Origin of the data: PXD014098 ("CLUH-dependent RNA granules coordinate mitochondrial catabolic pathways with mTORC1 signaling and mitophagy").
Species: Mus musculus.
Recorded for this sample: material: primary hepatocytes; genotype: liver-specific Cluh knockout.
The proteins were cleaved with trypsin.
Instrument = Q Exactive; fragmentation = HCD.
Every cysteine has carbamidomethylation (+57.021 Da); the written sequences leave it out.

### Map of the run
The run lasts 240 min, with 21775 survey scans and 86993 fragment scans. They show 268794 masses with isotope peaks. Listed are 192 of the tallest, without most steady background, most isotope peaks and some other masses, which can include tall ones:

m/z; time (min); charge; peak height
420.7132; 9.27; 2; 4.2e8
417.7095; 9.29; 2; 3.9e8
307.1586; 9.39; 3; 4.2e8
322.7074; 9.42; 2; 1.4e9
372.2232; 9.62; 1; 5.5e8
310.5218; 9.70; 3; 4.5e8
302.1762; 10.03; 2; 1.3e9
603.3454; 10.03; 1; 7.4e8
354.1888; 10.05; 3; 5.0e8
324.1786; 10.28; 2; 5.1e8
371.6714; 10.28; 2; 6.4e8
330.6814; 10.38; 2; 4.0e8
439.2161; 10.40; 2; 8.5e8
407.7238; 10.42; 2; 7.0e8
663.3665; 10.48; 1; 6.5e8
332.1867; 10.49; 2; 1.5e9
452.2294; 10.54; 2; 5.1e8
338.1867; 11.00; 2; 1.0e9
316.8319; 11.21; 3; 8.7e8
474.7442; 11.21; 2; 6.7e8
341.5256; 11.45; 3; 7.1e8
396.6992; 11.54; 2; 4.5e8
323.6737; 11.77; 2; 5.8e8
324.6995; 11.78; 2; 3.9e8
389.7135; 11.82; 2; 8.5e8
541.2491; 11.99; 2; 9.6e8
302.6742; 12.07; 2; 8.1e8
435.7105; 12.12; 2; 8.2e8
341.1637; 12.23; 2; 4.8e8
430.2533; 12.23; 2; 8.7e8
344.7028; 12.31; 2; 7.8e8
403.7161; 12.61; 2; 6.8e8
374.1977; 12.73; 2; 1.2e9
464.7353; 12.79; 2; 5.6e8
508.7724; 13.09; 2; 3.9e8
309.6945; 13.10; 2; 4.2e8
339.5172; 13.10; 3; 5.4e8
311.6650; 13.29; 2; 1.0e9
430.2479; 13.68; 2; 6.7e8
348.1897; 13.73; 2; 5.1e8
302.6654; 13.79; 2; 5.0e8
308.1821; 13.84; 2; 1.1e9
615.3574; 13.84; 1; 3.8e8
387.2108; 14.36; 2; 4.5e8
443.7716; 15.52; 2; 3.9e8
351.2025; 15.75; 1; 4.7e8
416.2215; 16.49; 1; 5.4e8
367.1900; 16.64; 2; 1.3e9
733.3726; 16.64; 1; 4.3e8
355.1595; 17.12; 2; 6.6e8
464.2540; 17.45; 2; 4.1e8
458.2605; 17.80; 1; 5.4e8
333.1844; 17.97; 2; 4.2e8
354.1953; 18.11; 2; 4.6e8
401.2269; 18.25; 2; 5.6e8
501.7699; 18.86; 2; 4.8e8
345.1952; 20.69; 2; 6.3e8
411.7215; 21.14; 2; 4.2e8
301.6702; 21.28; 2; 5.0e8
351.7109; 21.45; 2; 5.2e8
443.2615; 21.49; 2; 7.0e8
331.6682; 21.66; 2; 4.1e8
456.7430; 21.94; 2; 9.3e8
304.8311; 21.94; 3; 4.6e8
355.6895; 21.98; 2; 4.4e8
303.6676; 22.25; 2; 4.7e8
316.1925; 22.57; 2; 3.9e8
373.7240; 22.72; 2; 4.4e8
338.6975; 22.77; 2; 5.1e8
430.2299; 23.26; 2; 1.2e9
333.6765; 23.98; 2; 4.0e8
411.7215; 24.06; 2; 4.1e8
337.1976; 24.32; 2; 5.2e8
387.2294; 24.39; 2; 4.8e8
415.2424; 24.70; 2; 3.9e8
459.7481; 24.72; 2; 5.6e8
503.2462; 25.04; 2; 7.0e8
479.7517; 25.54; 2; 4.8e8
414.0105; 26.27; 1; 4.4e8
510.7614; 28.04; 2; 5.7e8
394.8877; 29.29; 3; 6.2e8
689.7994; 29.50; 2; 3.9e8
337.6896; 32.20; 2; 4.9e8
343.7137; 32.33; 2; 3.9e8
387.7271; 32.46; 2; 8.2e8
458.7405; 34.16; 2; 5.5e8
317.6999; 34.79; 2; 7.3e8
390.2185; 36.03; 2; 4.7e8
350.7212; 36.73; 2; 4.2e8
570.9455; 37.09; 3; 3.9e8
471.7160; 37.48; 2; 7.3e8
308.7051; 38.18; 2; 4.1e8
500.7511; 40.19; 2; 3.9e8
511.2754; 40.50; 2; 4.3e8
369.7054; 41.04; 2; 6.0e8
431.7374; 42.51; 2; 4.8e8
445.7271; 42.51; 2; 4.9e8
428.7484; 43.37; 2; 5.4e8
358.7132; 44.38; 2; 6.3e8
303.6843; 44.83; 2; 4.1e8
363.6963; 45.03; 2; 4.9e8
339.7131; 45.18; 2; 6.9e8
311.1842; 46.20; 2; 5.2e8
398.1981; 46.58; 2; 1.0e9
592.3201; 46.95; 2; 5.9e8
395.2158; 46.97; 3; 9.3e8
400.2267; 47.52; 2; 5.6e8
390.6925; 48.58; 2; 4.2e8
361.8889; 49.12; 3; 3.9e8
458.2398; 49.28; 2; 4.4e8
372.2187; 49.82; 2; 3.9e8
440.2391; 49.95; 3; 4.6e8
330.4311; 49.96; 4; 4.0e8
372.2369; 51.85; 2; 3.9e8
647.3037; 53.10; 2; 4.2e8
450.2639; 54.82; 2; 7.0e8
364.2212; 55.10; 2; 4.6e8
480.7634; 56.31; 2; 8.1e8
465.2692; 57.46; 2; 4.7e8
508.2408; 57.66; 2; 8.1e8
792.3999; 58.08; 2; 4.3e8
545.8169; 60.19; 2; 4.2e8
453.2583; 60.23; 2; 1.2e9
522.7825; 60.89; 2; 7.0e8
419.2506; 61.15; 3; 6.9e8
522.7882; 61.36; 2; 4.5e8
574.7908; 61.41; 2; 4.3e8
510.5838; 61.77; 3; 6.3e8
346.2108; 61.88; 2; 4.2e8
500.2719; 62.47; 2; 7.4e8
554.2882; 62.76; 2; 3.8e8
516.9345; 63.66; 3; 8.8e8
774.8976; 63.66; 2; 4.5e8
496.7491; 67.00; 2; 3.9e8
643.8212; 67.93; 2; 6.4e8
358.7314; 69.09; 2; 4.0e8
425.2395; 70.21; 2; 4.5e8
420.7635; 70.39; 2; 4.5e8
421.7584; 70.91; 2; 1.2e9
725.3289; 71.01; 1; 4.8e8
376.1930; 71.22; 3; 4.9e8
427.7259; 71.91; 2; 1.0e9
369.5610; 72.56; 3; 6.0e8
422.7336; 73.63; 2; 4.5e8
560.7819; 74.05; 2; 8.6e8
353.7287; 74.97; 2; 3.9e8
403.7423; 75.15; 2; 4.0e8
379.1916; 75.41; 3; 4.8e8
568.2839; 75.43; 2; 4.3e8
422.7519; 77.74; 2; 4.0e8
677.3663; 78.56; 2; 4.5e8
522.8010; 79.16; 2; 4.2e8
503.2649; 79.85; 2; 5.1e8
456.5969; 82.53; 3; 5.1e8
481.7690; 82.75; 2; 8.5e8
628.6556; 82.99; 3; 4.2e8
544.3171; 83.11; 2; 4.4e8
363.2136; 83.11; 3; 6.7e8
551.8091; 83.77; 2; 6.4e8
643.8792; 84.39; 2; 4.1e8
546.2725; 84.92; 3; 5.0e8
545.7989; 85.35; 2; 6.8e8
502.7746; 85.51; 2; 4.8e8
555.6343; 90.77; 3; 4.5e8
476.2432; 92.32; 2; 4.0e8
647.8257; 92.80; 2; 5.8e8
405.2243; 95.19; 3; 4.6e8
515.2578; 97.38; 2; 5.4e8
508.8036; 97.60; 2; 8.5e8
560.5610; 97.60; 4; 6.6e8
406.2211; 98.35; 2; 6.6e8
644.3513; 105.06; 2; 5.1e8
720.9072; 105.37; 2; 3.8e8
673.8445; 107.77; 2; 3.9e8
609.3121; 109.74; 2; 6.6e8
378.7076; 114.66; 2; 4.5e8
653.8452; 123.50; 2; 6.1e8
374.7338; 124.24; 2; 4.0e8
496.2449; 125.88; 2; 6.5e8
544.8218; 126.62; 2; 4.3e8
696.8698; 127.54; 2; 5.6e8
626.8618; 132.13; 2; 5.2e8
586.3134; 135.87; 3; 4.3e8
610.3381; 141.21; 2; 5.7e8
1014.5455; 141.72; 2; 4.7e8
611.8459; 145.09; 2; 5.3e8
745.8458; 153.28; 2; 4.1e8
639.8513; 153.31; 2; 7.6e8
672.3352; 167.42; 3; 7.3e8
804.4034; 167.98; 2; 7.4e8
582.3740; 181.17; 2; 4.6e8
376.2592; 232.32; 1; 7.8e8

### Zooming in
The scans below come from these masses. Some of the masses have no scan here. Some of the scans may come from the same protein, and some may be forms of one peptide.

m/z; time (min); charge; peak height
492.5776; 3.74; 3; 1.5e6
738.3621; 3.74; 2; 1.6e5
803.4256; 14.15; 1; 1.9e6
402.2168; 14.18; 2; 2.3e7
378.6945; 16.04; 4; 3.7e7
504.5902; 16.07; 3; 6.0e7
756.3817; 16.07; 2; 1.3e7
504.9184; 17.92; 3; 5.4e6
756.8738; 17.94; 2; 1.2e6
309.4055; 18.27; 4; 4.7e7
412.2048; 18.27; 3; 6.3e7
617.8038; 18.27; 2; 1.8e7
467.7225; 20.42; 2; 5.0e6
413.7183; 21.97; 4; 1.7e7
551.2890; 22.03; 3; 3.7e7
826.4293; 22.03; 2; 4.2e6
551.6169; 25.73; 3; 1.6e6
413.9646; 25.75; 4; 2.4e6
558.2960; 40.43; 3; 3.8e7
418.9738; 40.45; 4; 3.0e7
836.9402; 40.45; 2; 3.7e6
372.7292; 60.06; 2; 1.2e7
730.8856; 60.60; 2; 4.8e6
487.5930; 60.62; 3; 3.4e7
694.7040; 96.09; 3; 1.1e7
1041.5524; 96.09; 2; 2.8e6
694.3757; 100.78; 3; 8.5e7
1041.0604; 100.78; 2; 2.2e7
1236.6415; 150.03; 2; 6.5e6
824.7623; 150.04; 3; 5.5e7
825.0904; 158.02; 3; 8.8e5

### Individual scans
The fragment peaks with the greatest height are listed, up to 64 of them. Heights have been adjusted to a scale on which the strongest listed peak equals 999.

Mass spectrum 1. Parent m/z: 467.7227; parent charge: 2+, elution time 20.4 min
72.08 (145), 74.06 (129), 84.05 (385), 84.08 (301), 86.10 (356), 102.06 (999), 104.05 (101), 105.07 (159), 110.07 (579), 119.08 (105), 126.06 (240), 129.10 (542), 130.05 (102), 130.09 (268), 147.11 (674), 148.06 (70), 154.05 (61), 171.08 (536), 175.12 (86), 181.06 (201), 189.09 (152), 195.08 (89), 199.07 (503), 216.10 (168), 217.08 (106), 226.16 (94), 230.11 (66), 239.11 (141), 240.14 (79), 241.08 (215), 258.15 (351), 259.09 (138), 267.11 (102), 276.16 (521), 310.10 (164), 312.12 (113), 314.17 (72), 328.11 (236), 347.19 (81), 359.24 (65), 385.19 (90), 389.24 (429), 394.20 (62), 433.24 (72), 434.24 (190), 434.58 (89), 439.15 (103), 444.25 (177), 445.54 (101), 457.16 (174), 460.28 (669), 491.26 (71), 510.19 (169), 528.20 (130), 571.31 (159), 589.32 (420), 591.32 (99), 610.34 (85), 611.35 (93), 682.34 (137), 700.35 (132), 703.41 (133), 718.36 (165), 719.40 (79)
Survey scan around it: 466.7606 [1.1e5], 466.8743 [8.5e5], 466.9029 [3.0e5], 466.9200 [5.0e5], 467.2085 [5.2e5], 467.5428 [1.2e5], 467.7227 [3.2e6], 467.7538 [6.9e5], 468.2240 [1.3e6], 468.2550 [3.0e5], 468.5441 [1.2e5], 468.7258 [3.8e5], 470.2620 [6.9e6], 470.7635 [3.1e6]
Assignments: 147.11: y1 | 276.16: y2 | 389.24: y3 | 460.28: y4 | 589.32: y5 | 718.36: y6 | 217.08: b2 | 129.10: y1-18 | 130.09: y1-17 | 258.15: y2-18 | 571.31: y5-18 | 700.35: y6-18 | 394.20: y7-18^2 | 199.07: b2-18 | 328.11: b3-18 | 457.16: b4-18 | 528.20: b5-18 | 102.06: a1 | 189.09: a2 | 241.08: internal-EE-18 | 259.09: internal-EE | 314.17: internal-EAL | 84.05: imm(E-18) | 84.08: imm(K-17) | 86.10: imm(L/I)
Peptide call: ESEEALQ(deam)K
Posterior probability: 99%
Runners-up: none close
From: Ribosome-binding protein 1 (Rrbp1, Q99PL5)

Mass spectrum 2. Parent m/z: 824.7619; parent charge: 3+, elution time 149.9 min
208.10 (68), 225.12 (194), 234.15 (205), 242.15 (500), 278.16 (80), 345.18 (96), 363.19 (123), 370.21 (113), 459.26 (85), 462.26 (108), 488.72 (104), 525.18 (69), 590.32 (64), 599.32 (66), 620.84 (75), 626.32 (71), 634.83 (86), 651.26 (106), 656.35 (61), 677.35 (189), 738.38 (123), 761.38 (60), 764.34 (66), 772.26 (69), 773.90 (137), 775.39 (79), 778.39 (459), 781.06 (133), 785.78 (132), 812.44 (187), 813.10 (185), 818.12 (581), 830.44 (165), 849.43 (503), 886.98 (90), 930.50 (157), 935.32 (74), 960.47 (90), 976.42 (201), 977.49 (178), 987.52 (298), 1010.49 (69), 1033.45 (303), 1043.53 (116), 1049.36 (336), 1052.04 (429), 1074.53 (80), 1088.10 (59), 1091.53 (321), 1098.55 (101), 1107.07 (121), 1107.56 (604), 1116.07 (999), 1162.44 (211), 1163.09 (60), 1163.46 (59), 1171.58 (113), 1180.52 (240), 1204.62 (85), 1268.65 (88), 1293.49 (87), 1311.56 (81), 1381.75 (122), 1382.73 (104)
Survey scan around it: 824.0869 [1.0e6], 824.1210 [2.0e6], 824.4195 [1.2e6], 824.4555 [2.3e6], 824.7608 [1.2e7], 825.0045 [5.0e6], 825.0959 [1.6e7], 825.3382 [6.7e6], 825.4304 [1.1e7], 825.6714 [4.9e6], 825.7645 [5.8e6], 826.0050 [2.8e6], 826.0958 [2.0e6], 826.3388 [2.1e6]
Assignments: 234.15: y2 | 363.19: y3 | 462.26: y4 | 590.32: y5 | 677.35: y6 | 778.39: y7 | 849.43: y8 | 977.49: y9 | 1091.53: y10 | 1204.62: y11 | 773.90: y14^2 | 830.44: y15^2 | 886.98: y16^2 | 930.50: y17^2 | 987.52: y18^2 | 1052.04: y19^2 | 1116.07: y20^2 | 242.15: b2 | 370.21: b3 | 599.32: b10^2 | 1268.65: b11 | 634.83: b11^2 | 1381.75: b12 | 345.18: y3-18 | 960.47: y9-17 | 1043.53: y19-17^2 | 1107.07: y20-18^2 | 1107.56: y20-17^2 | 1171.58: y21-17^2 | 225.12: b2-17 | 626.32: b11-17^2
Peptide call: LQQENSILRDALNQATSQVESK
Posterior probability: 99%
Runners-up: none close
From: Ribosome-binding protein 1 (Rrbp1, Q99PL5)

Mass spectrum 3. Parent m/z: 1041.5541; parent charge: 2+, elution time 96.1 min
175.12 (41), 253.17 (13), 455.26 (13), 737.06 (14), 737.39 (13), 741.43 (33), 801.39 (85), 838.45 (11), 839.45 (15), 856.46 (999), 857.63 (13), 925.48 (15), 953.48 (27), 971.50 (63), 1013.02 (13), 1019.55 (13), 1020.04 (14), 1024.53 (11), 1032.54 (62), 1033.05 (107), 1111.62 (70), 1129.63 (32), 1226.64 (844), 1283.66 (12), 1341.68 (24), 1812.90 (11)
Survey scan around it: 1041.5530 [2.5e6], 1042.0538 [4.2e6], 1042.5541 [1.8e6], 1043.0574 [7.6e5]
Assignments: 175.12: y1 | 856.46: y8 | 971.50: y9 | 1341.68: y12 | 1812.90: y16 | 741.43: b6 | 1111.62: b9 | 1226.64: b10 | 1283.66: b11 | 838.45: y8-18 | 839.45: y8-17 | 953.48: y9-18 | 253.17: b2-17 | 1032.54: precursor-18^2 | 1033.05: precursor-17^2
Peptide call: IRTLQEQLEN(deam)GPNTQLAR
Posterior probability: 90%
Runners-up: none close
From: Ribosome-binding protein 1 (Rrbp1, Q99PL5)

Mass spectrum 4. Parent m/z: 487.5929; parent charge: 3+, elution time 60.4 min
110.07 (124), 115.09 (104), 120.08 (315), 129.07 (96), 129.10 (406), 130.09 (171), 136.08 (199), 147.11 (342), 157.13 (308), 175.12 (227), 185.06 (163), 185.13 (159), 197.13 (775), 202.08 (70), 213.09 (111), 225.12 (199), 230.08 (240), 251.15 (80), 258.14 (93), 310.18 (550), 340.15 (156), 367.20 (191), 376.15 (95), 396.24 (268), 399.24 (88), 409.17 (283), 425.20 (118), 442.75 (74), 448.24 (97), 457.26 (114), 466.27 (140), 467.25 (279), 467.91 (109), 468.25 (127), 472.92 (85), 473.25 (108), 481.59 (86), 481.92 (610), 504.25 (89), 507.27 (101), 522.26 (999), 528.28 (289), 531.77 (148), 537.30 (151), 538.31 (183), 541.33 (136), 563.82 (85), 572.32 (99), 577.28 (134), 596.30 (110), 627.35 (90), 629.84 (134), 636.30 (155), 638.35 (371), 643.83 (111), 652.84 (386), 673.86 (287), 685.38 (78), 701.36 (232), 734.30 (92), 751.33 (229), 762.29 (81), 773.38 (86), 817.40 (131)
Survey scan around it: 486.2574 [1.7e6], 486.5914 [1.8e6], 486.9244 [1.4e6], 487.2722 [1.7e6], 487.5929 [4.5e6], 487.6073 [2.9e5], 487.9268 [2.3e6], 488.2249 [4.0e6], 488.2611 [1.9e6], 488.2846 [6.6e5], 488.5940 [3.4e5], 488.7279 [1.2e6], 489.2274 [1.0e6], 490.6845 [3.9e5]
Assignments: 175.12: y1 | 448.24: y3 | 577.28: y4 | 367.20: y5^2 | 467.25: y7^2 | 531.77: y8^2 | 596.30: y9^2 | 652.84: y10^2 | 399.24: b3 | 528.28: b4 | 627.35: b5 | 442.75: b7^2 | 507.27: b8^2 | 563.82: b9^2 | 643.83: b10^2 | 817.40: y6-17 | 481.59: precursor-18^3 | 481.92: precursor-17^3
Peptide call: RLEEVTRELCR
Posterior probability: 99%
Runners-up: none close
From: Ribosome-binding protein 1 (Rrbp1, Q99PL5)

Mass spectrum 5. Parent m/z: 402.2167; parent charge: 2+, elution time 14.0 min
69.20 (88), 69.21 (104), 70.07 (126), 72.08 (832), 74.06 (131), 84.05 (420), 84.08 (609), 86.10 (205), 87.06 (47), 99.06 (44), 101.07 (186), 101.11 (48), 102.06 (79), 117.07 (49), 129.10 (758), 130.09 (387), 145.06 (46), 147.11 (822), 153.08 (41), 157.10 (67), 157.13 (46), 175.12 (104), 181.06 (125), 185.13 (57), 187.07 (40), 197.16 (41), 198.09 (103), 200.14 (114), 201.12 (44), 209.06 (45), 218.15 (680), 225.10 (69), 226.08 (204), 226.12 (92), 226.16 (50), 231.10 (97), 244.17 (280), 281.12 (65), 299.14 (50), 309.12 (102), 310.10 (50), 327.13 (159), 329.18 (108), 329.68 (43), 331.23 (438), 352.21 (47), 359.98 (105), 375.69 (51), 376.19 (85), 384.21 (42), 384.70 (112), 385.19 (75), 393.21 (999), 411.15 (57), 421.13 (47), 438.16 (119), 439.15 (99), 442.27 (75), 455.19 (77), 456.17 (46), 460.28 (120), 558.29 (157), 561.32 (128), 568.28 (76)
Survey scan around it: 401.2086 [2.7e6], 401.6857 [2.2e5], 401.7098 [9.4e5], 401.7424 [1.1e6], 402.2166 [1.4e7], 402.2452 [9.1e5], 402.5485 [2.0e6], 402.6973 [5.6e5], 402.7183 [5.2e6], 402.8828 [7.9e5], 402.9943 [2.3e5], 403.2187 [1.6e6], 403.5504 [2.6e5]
Assignments: 147.11: y1 | 218.15: y2 | 331.23: y3 | 460.28: y4 | 561.32: y5 | 129.10: y1-18 | 130.09: y1-17 | 200.14: y2-18 | 201.12: y2-17 | 442.27: y4-18 | 329.18: y6-18^2 | 329.68: y6-17^2 | 225.10: b2-18 | 226.08: b2-17 | 327.13: b3-17 | 455.19: b4-18 | 456.17: b4-17 | 568.28: b5-18 | 101.07: a1 | 393.21: precursor-18^2 | 157.13: internal-LA-28 | 185.13: internal-LA | 231.10: internal-TE | 74.06: imm(T) | 84.05: imm(E-18) | 84.08: imm(K-17) | 86.10: imm(L/I) | 87.06: imm(N) | 101.11: imm(K) | 102.06: imm(E)
Peptide call: QNTELAK
Posterior probability: 99%
Runners-up: none close
From: Ribosome-binding protein 1 (Rrbp1, Q99PL5)

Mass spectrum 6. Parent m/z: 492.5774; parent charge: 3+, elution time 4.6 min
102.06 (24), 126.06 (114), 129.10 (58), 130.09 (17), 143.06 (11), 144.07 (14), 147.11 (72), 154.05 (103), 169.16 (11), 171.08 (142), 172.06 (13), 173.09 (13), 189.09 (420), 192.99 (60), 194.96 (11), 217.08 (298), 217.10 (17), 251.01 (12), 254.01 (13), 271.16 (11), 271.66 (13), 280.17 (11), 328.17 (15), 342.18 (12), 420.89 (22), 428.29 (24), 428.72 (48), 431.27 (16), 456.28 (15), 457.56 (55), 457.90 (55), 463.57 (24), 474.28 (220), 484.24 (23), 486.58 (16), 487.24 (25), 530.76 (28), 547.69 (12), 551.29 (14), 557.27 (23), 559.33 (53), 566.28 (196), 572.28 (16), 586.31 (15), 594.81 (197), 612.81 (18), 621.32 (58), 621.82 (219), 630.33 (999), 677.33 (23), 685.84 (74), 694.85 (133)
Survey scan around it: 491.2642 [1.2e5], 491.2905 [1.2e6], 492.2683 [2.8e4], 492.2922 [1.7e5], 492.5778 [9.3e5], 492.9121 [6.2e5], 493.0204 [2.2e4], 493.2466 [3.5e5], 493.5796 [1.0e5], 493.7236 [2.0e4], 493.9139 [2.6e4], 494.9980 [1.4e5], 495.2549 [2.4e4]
Assignments: 147.11: y1 | 431.27: y3 | 559.33: y4 | 280.17: y4^2 | 551.29: y8^2 | 594.81: y9^2 | 630.33: y10^2 | 694.85: y11^2 | 463.57: y11^3 | 217.08: b2 | 129.10: y1-18 | 130.09: y1-17 | 271.66: y4-17^2 | 621.32: y10-18^2 | 621.82: y10-17^2 | 685.84: y11-18^2 | 189.09: a2 | 486.58: precursor-18^3 | 102.06: imm(E)
Peptide call: SEASRQEEQQRK
Posterior probability: 99%
Runners-up: none close
From: Ribosome-binding protein 1 (Rrbp1, Q99PL5)

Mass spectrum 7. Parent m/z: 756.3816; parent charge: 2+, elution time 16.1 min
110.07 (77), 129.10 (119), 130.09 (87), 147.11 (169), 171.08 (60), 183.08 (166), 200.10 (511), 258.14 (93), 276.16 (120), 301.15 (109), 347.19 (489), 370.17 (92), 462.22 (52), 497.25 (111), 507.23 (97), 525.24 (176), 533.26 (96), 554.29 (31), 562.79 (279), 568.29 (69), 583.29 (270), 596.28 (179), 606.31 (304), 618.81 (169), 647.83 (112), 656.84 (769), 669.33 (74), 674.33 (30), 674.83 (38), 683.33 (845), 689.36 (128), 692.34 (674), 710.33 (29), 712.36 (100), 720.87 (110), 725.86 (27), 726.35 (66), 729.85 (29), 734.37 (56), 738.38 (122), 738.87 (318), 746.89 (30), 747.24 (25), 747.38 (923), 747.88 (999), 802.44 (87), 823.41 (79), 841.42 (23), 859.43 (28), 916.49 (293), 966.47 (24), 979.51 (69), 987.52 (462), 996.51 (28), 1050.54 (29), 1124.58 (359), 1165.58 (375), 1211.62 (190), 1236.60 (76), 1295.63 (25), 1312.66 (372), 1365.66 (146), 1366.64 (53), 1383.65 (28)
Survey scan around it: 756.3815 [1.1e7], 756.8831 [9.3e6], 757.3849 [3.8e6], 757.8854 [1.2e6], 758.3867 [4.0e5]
Assignments: 147.11: y1 | 276.16: y2 | 347.19: y3 | 462.22: y4 | 533.26: y5 | 689.36: y6 | 802.44: y7 | 916.49: y8 | 987.52: y9 | 1124.58: y10 | 562.79: y10^2 | 1211.62: y11 | 606.31: y11^2 | 1312.66: y12 | 656.84: y12^2 | 720.87: y13^2 | 200.10: b2 | 301.15: b3 | 525.24: b5 | 596.28: b6 | 710.33: b7 | 823.41: b8 | 979.51: b9 | 1050.54: b10 | 1165.58: b11 | 583.29: b11^2 | 1236.60: b12 | 618.81: b12^2 | 1365.66: b13 | 683.33: b13^2 | 129.10: y1-18 | 130.09: y1-17 | 258.14: y2-18 | 554.29: y10-17^2 | 1295.63: y12-17 | 647.83: y12-18^2 | 712.36: y13-17^2 | 183.08: b2-17 | 370.17: b4-18 | 507.23: b5-18 | 674.33: b13-18^2 | 497.25: a5 | 568.29: a6 | 747.38: precursor-18^2 | 747.88: precursor-17^2 | 110.07: imm(H) | 674.83: b13-18^2+i
Peptide call: AQTSHANLRADAEK
Posterior probability: 99%
Runners-up: none close
From: Ribosome-binding protein 1 (Rrbp1, Q99PL5)

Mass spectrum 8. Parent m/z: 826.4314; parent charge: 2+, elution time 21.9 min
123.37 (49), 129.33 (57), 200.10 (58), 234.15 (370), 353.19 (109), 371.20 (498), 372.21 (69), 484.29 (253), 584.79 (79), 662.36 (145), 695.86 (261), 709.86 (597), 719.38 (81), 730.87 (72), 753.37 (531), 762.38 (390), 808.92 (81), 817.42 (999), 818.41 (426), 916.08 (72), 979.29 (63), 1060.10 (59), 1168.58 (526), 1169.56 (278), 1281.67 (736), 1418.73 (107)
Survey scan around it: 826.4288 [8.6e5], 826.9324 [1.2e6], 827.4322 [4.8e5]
Assignments: 234.15: y2 | 371.20: y3 | 484.29: y4 | 662.36: y11^2 | 200.10: b2 | 1168.58: b10 | 584.79: b10^2 | 1281.67: b11 | 1418.73: b12 | 709.86: b12^2 | 753.37: b13^2 | 353.19: y3-18 | 817.42: precursor-18^2
Peptide call: AQEQQQRVAELHSK
Posterior probability: 90%
Runners-up: none close
From: Ribosome-binding protein 1 (Rrbp1, Q99PL5)

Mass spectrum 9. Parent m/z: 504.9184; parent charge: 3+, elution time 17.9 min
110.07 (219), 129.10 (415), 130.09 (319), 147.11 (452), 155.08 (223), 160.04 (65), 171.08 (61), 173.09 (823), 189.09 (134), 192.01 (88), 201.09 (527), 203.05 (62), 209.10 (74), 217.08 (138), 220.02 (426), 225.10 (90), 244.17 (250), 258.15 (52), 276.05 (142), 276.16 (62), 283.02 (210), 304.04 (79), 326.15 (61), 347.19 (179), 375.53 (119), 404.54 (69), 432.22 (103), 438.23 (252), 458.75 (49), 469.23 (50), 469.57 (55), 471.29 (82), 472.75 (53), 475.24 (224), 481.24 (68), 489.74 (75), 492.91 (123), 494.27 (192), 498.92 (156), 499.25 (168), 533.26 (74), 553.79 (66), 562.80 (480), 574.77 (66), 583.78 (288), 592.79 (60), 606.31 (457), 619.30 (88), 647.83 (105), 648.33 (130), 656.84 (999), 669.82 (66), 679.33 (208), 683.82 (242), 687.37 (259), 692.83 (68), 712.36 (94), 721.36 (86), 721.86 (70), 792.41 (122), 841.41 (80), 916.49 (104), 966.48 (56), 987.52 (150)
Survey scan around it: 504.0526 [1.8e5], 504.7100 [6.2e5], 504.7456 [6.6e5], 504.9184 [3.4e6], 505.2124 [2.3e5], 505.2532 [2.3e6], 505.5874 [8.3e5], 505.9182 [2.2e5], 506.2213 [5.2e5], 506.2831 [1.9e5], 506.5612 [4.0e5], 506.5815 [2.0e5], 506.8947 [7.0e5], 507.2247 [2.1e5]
Relative to scan 7, this peptide measures about 0.98 Da heavier. Shared peaks include scan 7's y2, y3, y5, y8, y9, y10^2, y11^2 and y12^2. Shifted by that mass, divided by the ion's charge: that scan's b2 to 201.09, b11^2 to 583.78, b12^2 to 619.30, b13^2 to 683.82, y13^2 to 721.36.
Assignments: 147.11: y1 | 276.16: y2 | 347.19: y3 | 533.26: y5 | 916.49: y8 | 458.75: y8^2 | 987.52: y9 | 494.27: y9^2 | 562.80: y10^2 | 606.31: y11^2 | 404.54: y11^3 | 656.84: y12^2 | 438.23: y12^3 | 721.36: y13^2 | 481.24: y13^3 | 201.09: b2 | 583.78: b11^2 | 619.30: b12^2 | 683.82: b13^2 | 129.10: y1-18 | 130.09: y1-17 | 258.15: y2-18 | 553.79: y10-18^2 | 647.83: y12-18^2 | 648.33: y12-17^2 | 712.36: y13-18^2 | 574.77: b11-18^2 | 173.09: a2 | 498.92: precursor-18^3 | 171.08: internal-TS-18 | 189.09: internal-TS | 209.10: internal-HA | 225.10: internal-SH | 326.15: internal-TSH | 110.07: imm(H) | 499.25: precursor-18^3+i
Peptide call: AQ(deam)TSHANLRADAEK
Posterior probability: 99%
Runners-up: none close
From: Ribosome-binding protein 1 (Rrbp1, Q99PL5)

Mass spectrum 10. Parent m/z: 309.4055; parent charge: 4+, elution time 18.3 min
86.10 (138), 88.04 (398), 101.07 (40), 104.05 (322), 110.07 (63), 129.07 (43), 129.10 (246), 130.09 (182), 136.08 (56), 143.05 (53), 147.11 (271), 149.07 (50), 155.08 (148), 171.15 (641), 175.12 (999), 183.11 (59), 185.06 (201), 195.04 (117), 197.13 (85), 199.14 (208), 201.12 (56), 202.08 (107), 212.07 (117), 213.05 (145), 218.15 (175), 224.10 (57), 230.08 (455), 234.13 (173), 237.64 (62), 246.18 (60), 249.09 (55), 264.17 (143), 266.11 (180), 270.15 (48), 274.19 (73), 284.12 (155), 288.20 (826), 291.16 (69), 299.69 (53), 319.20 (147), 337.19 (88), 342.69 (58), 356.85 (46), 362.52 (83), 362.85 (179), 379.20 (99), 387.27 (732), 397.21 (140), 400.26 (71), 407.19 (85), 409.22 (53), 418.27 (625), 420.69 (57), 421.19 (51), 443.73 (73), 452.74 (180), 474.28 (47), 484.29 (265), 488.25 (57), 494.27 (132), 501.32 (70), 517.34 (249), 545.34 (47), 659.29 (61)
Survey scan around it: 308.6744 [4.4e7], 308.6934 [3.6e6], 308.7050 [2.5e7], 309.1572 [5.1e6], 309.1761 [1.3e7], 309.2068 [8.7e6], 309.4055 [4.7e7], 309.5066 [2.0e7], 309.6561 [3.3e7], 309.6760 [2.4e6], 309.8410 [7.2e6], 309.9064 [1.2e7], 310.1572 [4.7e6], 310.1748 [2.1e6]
Assignments: 147.11: y1 | 246.18: y2 | 409.22: y6^2 | 452.74: y7^2 | 488.25: y8^2 | 129.10: y1-18 | 130.09: y1-17 | 443.73: y7-18^2 | 88.04: imm(D) | 101.07: imm(Q) | 104.05: imm(M) | 110.07: imm(H) | 136.08: imm(Y)
Peptide call: MQASYRDHVK
Posterior probability: 90%
Runners-up: none close
From: Ribosome-binding protein 1 (Rrbp1, Q99PL5)

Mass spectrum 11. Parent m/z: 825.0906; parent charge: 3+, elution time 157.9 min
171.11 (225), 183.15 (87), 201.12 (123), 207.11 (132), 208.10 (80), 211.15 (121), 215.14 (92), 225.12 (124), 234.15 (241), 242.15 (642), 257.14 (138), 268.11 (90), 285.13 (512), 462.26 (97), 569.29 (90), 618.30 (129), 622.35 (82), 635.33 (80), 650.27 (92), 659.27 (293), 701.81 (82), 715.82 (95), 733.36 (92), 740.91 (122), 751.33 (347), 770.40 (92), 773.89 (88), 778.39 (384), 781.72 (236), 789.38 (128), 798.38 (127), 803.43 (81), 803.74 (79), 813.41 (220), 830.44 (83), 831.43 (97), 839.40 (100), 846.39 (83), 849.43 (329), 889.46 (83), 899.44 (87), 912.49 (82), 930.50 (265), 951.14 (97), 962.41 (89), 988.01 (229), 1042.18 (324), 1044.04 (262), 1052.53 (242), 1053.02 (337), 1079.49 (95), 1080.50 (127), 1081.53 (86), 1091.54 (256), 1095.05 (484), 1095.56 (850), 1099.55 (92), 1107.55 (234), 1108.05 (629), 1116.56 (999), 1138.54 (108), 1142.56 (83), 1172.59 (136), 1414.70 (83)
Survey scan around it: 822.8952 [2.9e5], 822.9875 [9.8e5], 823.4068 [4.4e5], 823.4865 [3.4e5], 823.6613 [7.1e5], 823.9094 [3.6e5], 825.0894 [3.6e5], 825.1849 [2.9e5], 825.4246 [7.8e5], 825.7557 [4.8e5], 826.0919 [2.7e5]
Compared with scan 2, this peptide measures about 0.99 Da heavier. Recurring here: that scan's y2, y4, y7, y8, y10, y14^2, y15^2 and y17^2. Moved by the same mass, divided by the ion's charge: that scan's b11^2 to 635.33, y18^2 to 988.01, y19^2 to 1052.53, y20^2 to 1116.56.
Assignments: 234.15: y2 | 462.26: y4 | 778.39: y7 | 849.43: y8 | 1091.54: y10 | 773.89: y14^2 | 830.44: y15^2 | 930.50: y17^2 | 988.01: y18^2 | 1052.53: y19^2 | 1116.56: y20^2 | 242.15: b2 | 635.33: b11^2 | 1107.55: y20-18^2 | 1108.05: y20-17^2 | 225.12: b2-17
Peptide call: LQQEN(deam)SILRDALNQATSQVESK
Posterior probability: 99%
Runners-up: none close
From: Ribosome-binding protein 1 (Rrbp1, Q99PL5)

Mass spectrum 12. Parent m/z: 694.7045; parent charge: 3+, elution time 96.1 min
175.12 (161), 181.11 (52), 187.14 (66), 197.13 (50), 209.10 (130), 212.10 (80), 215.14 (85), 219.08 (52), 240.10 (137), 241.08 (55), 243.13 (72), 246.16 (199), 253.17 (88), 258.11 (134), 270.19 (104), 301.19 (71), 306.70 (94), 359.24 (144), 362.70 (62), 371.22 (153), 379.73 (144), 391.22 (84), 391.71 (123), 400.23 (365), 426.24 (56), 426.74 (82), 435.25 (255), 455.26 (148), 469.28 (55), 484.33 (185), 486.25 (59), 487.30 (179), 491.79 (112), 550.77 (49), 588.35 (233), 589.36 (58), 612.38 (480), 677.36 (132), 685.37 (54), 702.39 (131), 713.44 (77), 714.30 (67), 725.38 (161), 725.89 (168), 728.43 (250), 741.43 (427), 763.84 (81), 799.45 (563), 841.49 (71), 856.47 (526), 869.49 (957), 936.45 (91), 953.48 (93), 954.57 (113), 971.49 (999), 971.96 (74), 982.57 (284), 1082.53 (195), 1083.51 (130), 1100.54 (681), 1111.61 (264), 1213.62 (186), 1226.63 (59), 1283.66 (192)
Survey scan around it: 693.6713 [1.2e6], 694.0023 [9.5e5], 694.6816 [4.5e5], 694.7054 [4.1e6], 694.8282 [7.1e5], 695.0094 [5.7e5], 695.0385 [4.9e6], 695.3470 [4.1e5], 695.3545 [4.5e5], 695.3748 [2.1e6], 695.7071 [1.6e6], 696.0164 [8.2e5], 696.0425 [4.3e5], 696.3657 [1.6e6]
Same neutral mass as scan 3, in a different charge state and at about the same time. The peaks in common include scan 3's b6, b9, b10, b11, y1, y8 and y9.
Assignments: 175.12: y1 | 246.16: y2 | 359.24: y3 | 487.30: y4 | 588.35: y5 | 702.39: y6 | 799.45: y7 | 400.23: y7^2 | 856.47: y8 | 971.49: y9 | 486.25: y9^2 | 1100.54: y10 | 550.77: y10^2 | 1213.62: y11 | 270.19: b2 | 484.33: b4 | 612.38: b5 | 306.70: b5^2 | 741.43: b6 | 371.22: b6^2 | 869.49: b7 | 435.25: b7^2 | 982.57: b8 | 491.79: b8^2 | 1111.61: b9 | 1226.63: b10 | 1283.66: b11 | 685.37: y6-17 | 391.22: y7-18^2 | 391.71: y7-17^2 | 953.48: y9-18 | 1082.53: y10-18 | 1083.51: y10-17 | 253.17: b2-17 | 362.70: b6-17^2 | 426.24: b7-18^2 | 426.74: b7-17^2 | 841.49: a7 | 954.57: a8 | 187.14: internal-TL-28 | 197.13: internal-TL-18 | 212.10: internal-PN | 215.14: internal-TL | 240.10: internal-QE-18 | 243.13: internal-LE | 258.11: internal-QE
Peptide call: IRTLQEQLEN(deam)GPNTQLAR
Posterior probability: 99%
Runners-up: none close
From: Ribosome-binding protein 1 (Rrbp1, Q99PL5)

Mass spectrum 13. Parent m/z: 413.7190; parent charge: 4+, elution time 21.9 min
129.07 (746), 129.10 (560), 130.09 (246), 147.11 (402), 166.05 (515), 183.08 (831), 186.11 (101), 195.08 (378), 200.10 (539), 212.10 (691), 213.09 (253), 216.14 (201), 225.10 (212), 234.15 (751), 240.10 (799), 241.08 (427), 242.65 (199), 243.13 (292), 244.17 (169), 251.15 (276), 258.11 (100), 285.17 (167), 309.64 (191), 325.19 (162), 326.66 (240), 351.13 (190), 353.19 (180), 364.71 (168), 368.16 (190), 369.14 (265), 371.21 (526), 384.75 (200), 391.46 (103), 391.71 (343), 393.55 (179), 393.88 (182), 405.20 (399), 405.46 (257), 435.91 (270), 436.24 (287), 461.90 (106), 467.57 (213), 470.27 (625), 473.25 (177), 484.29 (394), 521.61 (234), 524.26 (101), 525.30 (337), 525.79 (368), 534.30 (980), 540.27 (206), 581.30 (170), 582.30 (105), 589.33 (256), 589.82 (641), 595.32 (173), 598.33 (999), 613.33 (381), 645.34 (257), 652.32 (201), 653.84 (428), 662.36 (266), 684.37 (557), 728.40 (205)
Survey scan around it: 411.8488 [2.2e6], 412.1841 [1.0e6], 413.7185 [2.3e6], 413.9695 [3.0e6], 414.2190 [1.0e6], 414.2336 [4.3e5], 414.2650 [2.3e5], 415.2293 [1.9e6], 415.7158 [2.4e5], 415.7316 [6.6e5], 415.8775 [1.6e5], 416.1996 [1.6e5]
Same neutral mass as scan 8, at another charge and at about the same time. Shared peaks include scan 8's b2, y2, y3, y4 and y11^2.
Assignments: 147.11: y1 | 234.15: y2 | 371.21: y3 | 186.11: y3^2 | 484.29: y4 | 242.65: y4^2 | 613.33: y5 | 684.37: y6 | 470.27: y8^2 | 534.30: y9^2 | 598.33: y10^2 | 662.36: y11^2 | 200.10: b2 | 129.10: y1-18 | 130.09: y1-17 | 216.14: y2-18 | 353.19: y3-18 | 595.32: y5-18 | 525.30: y9-18^2 | 525.79: y9-17^2 | 589.33: y10-18^2 | 589.82: y10-17^2 | 653.84: y11-17^2 | 183.08: b2-17 | 225.10: internal-HS | 240.10: internal-QE-18 | 251.15: internal-LH | 258.11: internal-QE | 285.17: internal-QR
Peptide call: AQEQQQRVAELHSK
Posterior probability: 99%
Runners-up: none close
From: Ribosome-binding protein 1 (Rrbp1, Q99PL5)

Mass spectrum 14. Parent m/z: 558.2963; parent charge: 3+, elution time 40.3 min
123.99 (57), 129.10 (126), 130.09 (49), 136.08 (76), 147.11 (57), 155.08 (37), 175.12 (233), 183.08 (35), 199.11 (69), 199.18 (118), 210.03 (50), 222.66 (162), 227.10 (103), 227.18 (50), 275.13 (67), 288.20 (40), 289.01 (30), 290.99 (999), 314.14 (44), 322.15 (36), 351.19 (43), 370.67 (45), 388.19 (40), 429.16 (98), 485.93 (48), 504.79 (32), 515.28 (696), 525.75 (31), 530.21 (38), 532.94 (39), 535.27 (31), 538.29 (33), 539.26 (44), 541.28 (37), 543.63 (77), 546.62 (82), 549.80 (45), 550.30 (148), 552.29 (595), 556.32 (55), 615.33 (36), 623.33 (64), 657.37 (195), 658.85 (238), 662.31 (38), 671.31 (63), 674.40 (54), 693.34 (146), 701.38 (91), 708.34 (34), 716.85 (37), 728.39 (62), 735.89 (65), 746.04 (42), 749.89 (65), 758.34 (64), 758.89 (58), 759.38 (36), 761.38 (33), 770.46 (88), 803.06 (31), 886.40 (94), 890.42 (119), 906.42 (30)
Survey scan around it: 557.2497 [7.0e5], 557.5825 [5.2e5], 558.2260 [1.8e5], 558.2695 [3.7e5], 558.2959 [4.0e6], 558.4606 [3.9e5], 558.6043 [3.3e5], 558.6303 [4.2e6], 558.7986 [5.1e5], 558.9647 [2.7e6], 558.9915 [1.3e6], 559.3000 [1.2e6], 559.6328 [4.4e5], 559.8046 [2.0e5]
Assignments: 175.12: y1 | 288.20: y2 | 222.66: y3^2 | 674.40: y5 | 623.33: y10^2 | 658.85: y11^2 | 515.28: y13^3 | 671.31: b6 | 758.34: b7 | 886.40: b8 | 693.34: b12^2 | 749.89: b13^2 | 556.32: y4-17 | 657.37: y5-17 | 770.46: y6-17 | 550.30: y9-17^2 | 728.39: y12-17^2 | 183.08: b2-18 | 539.26: b5-18 | 370.67: b7-18^2 | 552.29: precursor-18^3
Peptide call: EARAENSQLTERIR
Posterior probability: 99%
Runners-up: none close
From: Ribosome-binding protein 1 (Rrbp1, Q99PL5)

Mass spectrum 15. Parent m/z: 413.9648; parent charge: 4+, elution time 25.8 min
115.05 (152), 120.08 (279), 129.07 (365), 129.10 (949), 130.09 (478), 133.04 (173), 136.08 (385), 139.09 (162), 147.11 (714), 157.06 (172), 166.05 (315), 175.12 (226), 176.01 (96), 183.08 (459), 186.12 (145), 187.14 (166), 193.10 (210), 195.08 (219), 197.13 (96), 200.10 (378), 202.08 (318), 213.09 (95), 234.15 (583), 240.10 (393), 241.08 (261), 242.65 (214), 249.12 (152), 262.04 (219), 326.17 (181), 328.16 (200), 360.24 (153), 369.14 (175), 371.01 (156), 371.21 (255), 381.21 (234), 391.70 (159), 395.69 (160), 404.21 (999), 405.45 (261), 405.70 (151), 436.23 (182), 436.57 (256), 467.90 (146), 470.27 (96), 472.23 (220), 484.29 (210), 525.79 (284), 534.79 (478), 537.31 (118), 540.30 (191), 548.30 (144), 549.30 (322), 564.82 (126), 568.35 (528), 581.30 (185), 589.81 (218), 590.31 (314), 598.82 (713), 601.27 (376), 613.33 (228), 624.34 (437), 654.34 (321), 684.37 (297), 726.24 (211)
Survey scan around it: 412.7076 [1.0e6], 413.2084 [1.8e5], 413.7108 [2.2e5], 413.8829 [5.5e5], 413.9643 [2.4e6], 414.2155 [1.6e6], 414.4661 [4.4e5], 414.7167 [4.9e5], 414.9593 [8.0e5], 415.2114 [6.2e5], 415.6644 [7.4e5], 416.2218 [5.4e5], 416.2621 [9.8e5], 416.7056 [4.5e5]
Compared with scan 8, this peptide measures about 0.98 Da heavier. Recurring here: scan 8's b2, y2, y3 and y4.
Assignments: 147.11: y1 | 234.15: y2 | 371.21: y3 | 484.29: y4 | 242.65: y4^2 | 613.33: y5 | 684.37: y6 | 470.27: y8^2 | 534.79: y9^2 | 598.82: y10^2 | 200.10: b2 | 129.10: y1-18 | 130.09: y1-17 | 525.79: y9-18^2 | 589.81: y10-18^2 | 590.31: y10-17^2 | 654.34: y11-17^2 | 183.08: b2-17
Peptide call: AQEQQQ(deam)RVAELHSK
Posterior probability: 90%
Runners-up: AQEQQ(deam)QRVAELHSK, probability 5%
The doubt is over which residue is modified.
From: Ribosome-binding protein 1 (Rrbp1, Q99PL5)

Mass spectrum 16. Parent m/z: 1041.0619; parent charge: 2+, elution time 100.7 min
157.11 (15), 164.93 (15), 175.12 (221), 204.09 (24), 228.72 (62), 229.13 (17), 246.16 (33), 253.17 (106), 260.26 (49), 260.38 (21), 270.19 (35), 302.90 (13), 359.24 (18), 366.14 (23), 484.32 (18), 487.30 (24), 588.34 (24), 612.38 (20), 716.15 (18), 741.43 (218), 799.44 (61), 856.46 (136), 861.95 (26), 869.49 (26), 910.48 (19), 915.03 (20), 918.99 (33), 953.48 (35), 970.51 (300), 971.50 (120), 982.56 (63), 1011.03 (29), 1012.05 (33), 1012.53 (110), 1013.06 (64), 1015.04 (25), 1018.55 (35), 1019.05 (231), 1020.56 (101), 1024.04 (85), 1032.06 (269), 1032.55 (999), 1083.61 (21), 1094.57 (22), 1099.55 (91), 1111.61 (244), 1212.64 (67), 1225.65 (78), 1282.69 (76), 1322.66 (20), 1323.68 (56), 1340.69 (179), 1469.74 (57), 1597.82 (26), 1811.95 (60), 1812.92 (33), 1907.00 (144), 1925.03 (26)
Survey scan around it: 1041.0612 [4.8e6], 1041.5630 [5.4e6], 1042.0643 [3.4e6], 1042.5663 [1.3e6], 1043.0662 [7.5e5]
Compared with scan 12, the neutral mass is about 0.98 Da lighter. Recurring here: scan 12's b9, y1, y2, y3, y4, y5, y7 and y8. Shifted by that mass: scan 12's b10 to 1225.65, b11 to 1282.69, y9 to 970.51, y10 to 1099.55, y11 to 1212.64.
Assignments: 175.12: y1 | 246.16: y2 | 359.24: y3 | 487.30: y4 | 588.34: y5 | 799.44: y7 | 856.46: y8 | 970.51: y9 | 1099.55: y10 | 1212.64: y11 | 1340.69: y12 | 1469.74: y13 | 1597.82: y14 | 1811.95: y16 | 270.19: b2 | 484.32: b4 | 612.38: b5 | 741.43: b6 | 869.49: b7 | 982.56: b8 | 1111.61: b9 | 1225.65: b10 | 1282.69: b11 | 861.95: b15^2 | 1907.00: b17 | 157.11: y1-18 | 229.13: y2-17 | 953.48: y9-17 | 1322.66: y12-18 | 1323.68: y12-17 | 253.17: b2-17 | 1094.57: b9-17 | 1032.06: precursor-18^2 | 1032.55: precursor-17^2
Peptide call: IRTLQEQLENGPNTQLAR
Posterior probability: 99%
Runners-up: none close
From: Ribosome-binding protein 1 (Rrbp1, Q99PL5)

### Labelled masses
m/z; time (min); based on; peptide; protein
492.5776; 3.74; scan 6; SEASRQEEQQRK; Rrbp1
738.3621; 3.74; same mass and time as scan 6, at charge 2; SEASRQEEQQRK; Rrbp1
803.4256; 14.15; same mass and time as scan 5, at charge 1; QNTELAK; Rrbp1
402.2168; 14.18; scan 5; QNTELAK; Rrbp1
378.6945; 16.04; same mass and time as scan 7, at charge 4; AQTSHANLRADAEK; Rrbp1
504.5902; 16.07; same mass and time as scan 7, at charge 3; AQTSHANLRADAEK; Rrbp1
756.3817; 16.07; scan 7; AQTSHANLRADAEK; Rrbp1
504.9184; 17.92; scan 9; AQ(deam)TSHANLRADAEK; Rrbp1
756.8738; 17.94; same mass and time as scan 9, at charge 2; AQ(deam)TSHANLRADAEK; Rrbp1
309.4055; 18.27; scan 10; MQASYRDHVK; Rrbp1
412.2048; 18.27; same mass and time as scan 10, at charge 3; MQASYRDHVK; Rrbp1
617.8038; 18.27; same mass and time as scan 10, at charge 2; MQASYRDHVK; Rrbp1
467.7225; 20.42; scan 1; ESEEALQ(deam)K; Rrbp1
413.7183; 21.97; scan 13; AQEQQQRVAELHSK; Rrbp1
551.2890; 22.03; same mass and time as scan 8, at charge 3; AQEQQQRVAELHSK; Rrbp1
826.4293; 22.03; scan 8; AQEQQQRVAELHSK; Rrbp1
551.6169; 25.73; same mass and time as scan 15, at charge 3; AQEQQQ(deam)RVAELHSK (site uncertain); Rrbp1
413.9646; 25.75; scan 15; AQEQQQ(deam)RVAELHSK (site uncertain); Rrbp1
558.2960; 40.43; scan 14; EARAENSQLTERIR; Rrbp1
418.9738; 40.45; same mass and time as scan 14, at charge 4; EARAENSQLTERIR; Rrbp1
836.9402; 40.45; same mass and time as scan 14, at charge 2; EARAENSQLTERIR; Rrbp1
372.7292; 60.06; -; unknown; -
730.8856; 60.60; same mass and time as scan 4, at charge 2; RLEEVTRELCR; Rrbp1
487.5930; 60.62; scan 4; RLEEVTRELCR; Rrbp1
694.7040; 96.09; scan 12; IRTLQEQLEN(deam)GPNTQLAR; Rrbp1
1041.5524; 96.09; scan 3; IRTLQEQLEN(deam)GPNTQLAR; Rrbp1
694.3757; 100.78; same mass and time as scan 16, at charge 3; IRTLQEQLENGPNTQLAR; Rrbp1
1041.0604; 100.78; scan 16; IRTLQEQLENGPNTQLAR; Rrbp1
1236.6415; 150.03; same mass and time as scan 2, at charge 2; LQQENSILRDALNQATSQVESK; Rrbp1
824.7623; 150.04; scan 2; LQQENSILRDALNQATSQVESK; Rrbp1
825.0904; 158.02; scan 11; LQQEN(deam)SILRDALNQATSQVESK; Rrbp1

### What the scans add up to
- Scans 1, 2, 3, 4, 5, 6, 7, 8, 9, 10, 11, 12, 13, 14, 15 and 16: 10 peptides of Ribosome-binding protein 1 (Rrbp1, Q99PL5). These scans cover residues 965-974, 983-1029, 1045-1056, 1078-1124 and 1148-1161 of its 1605 residues.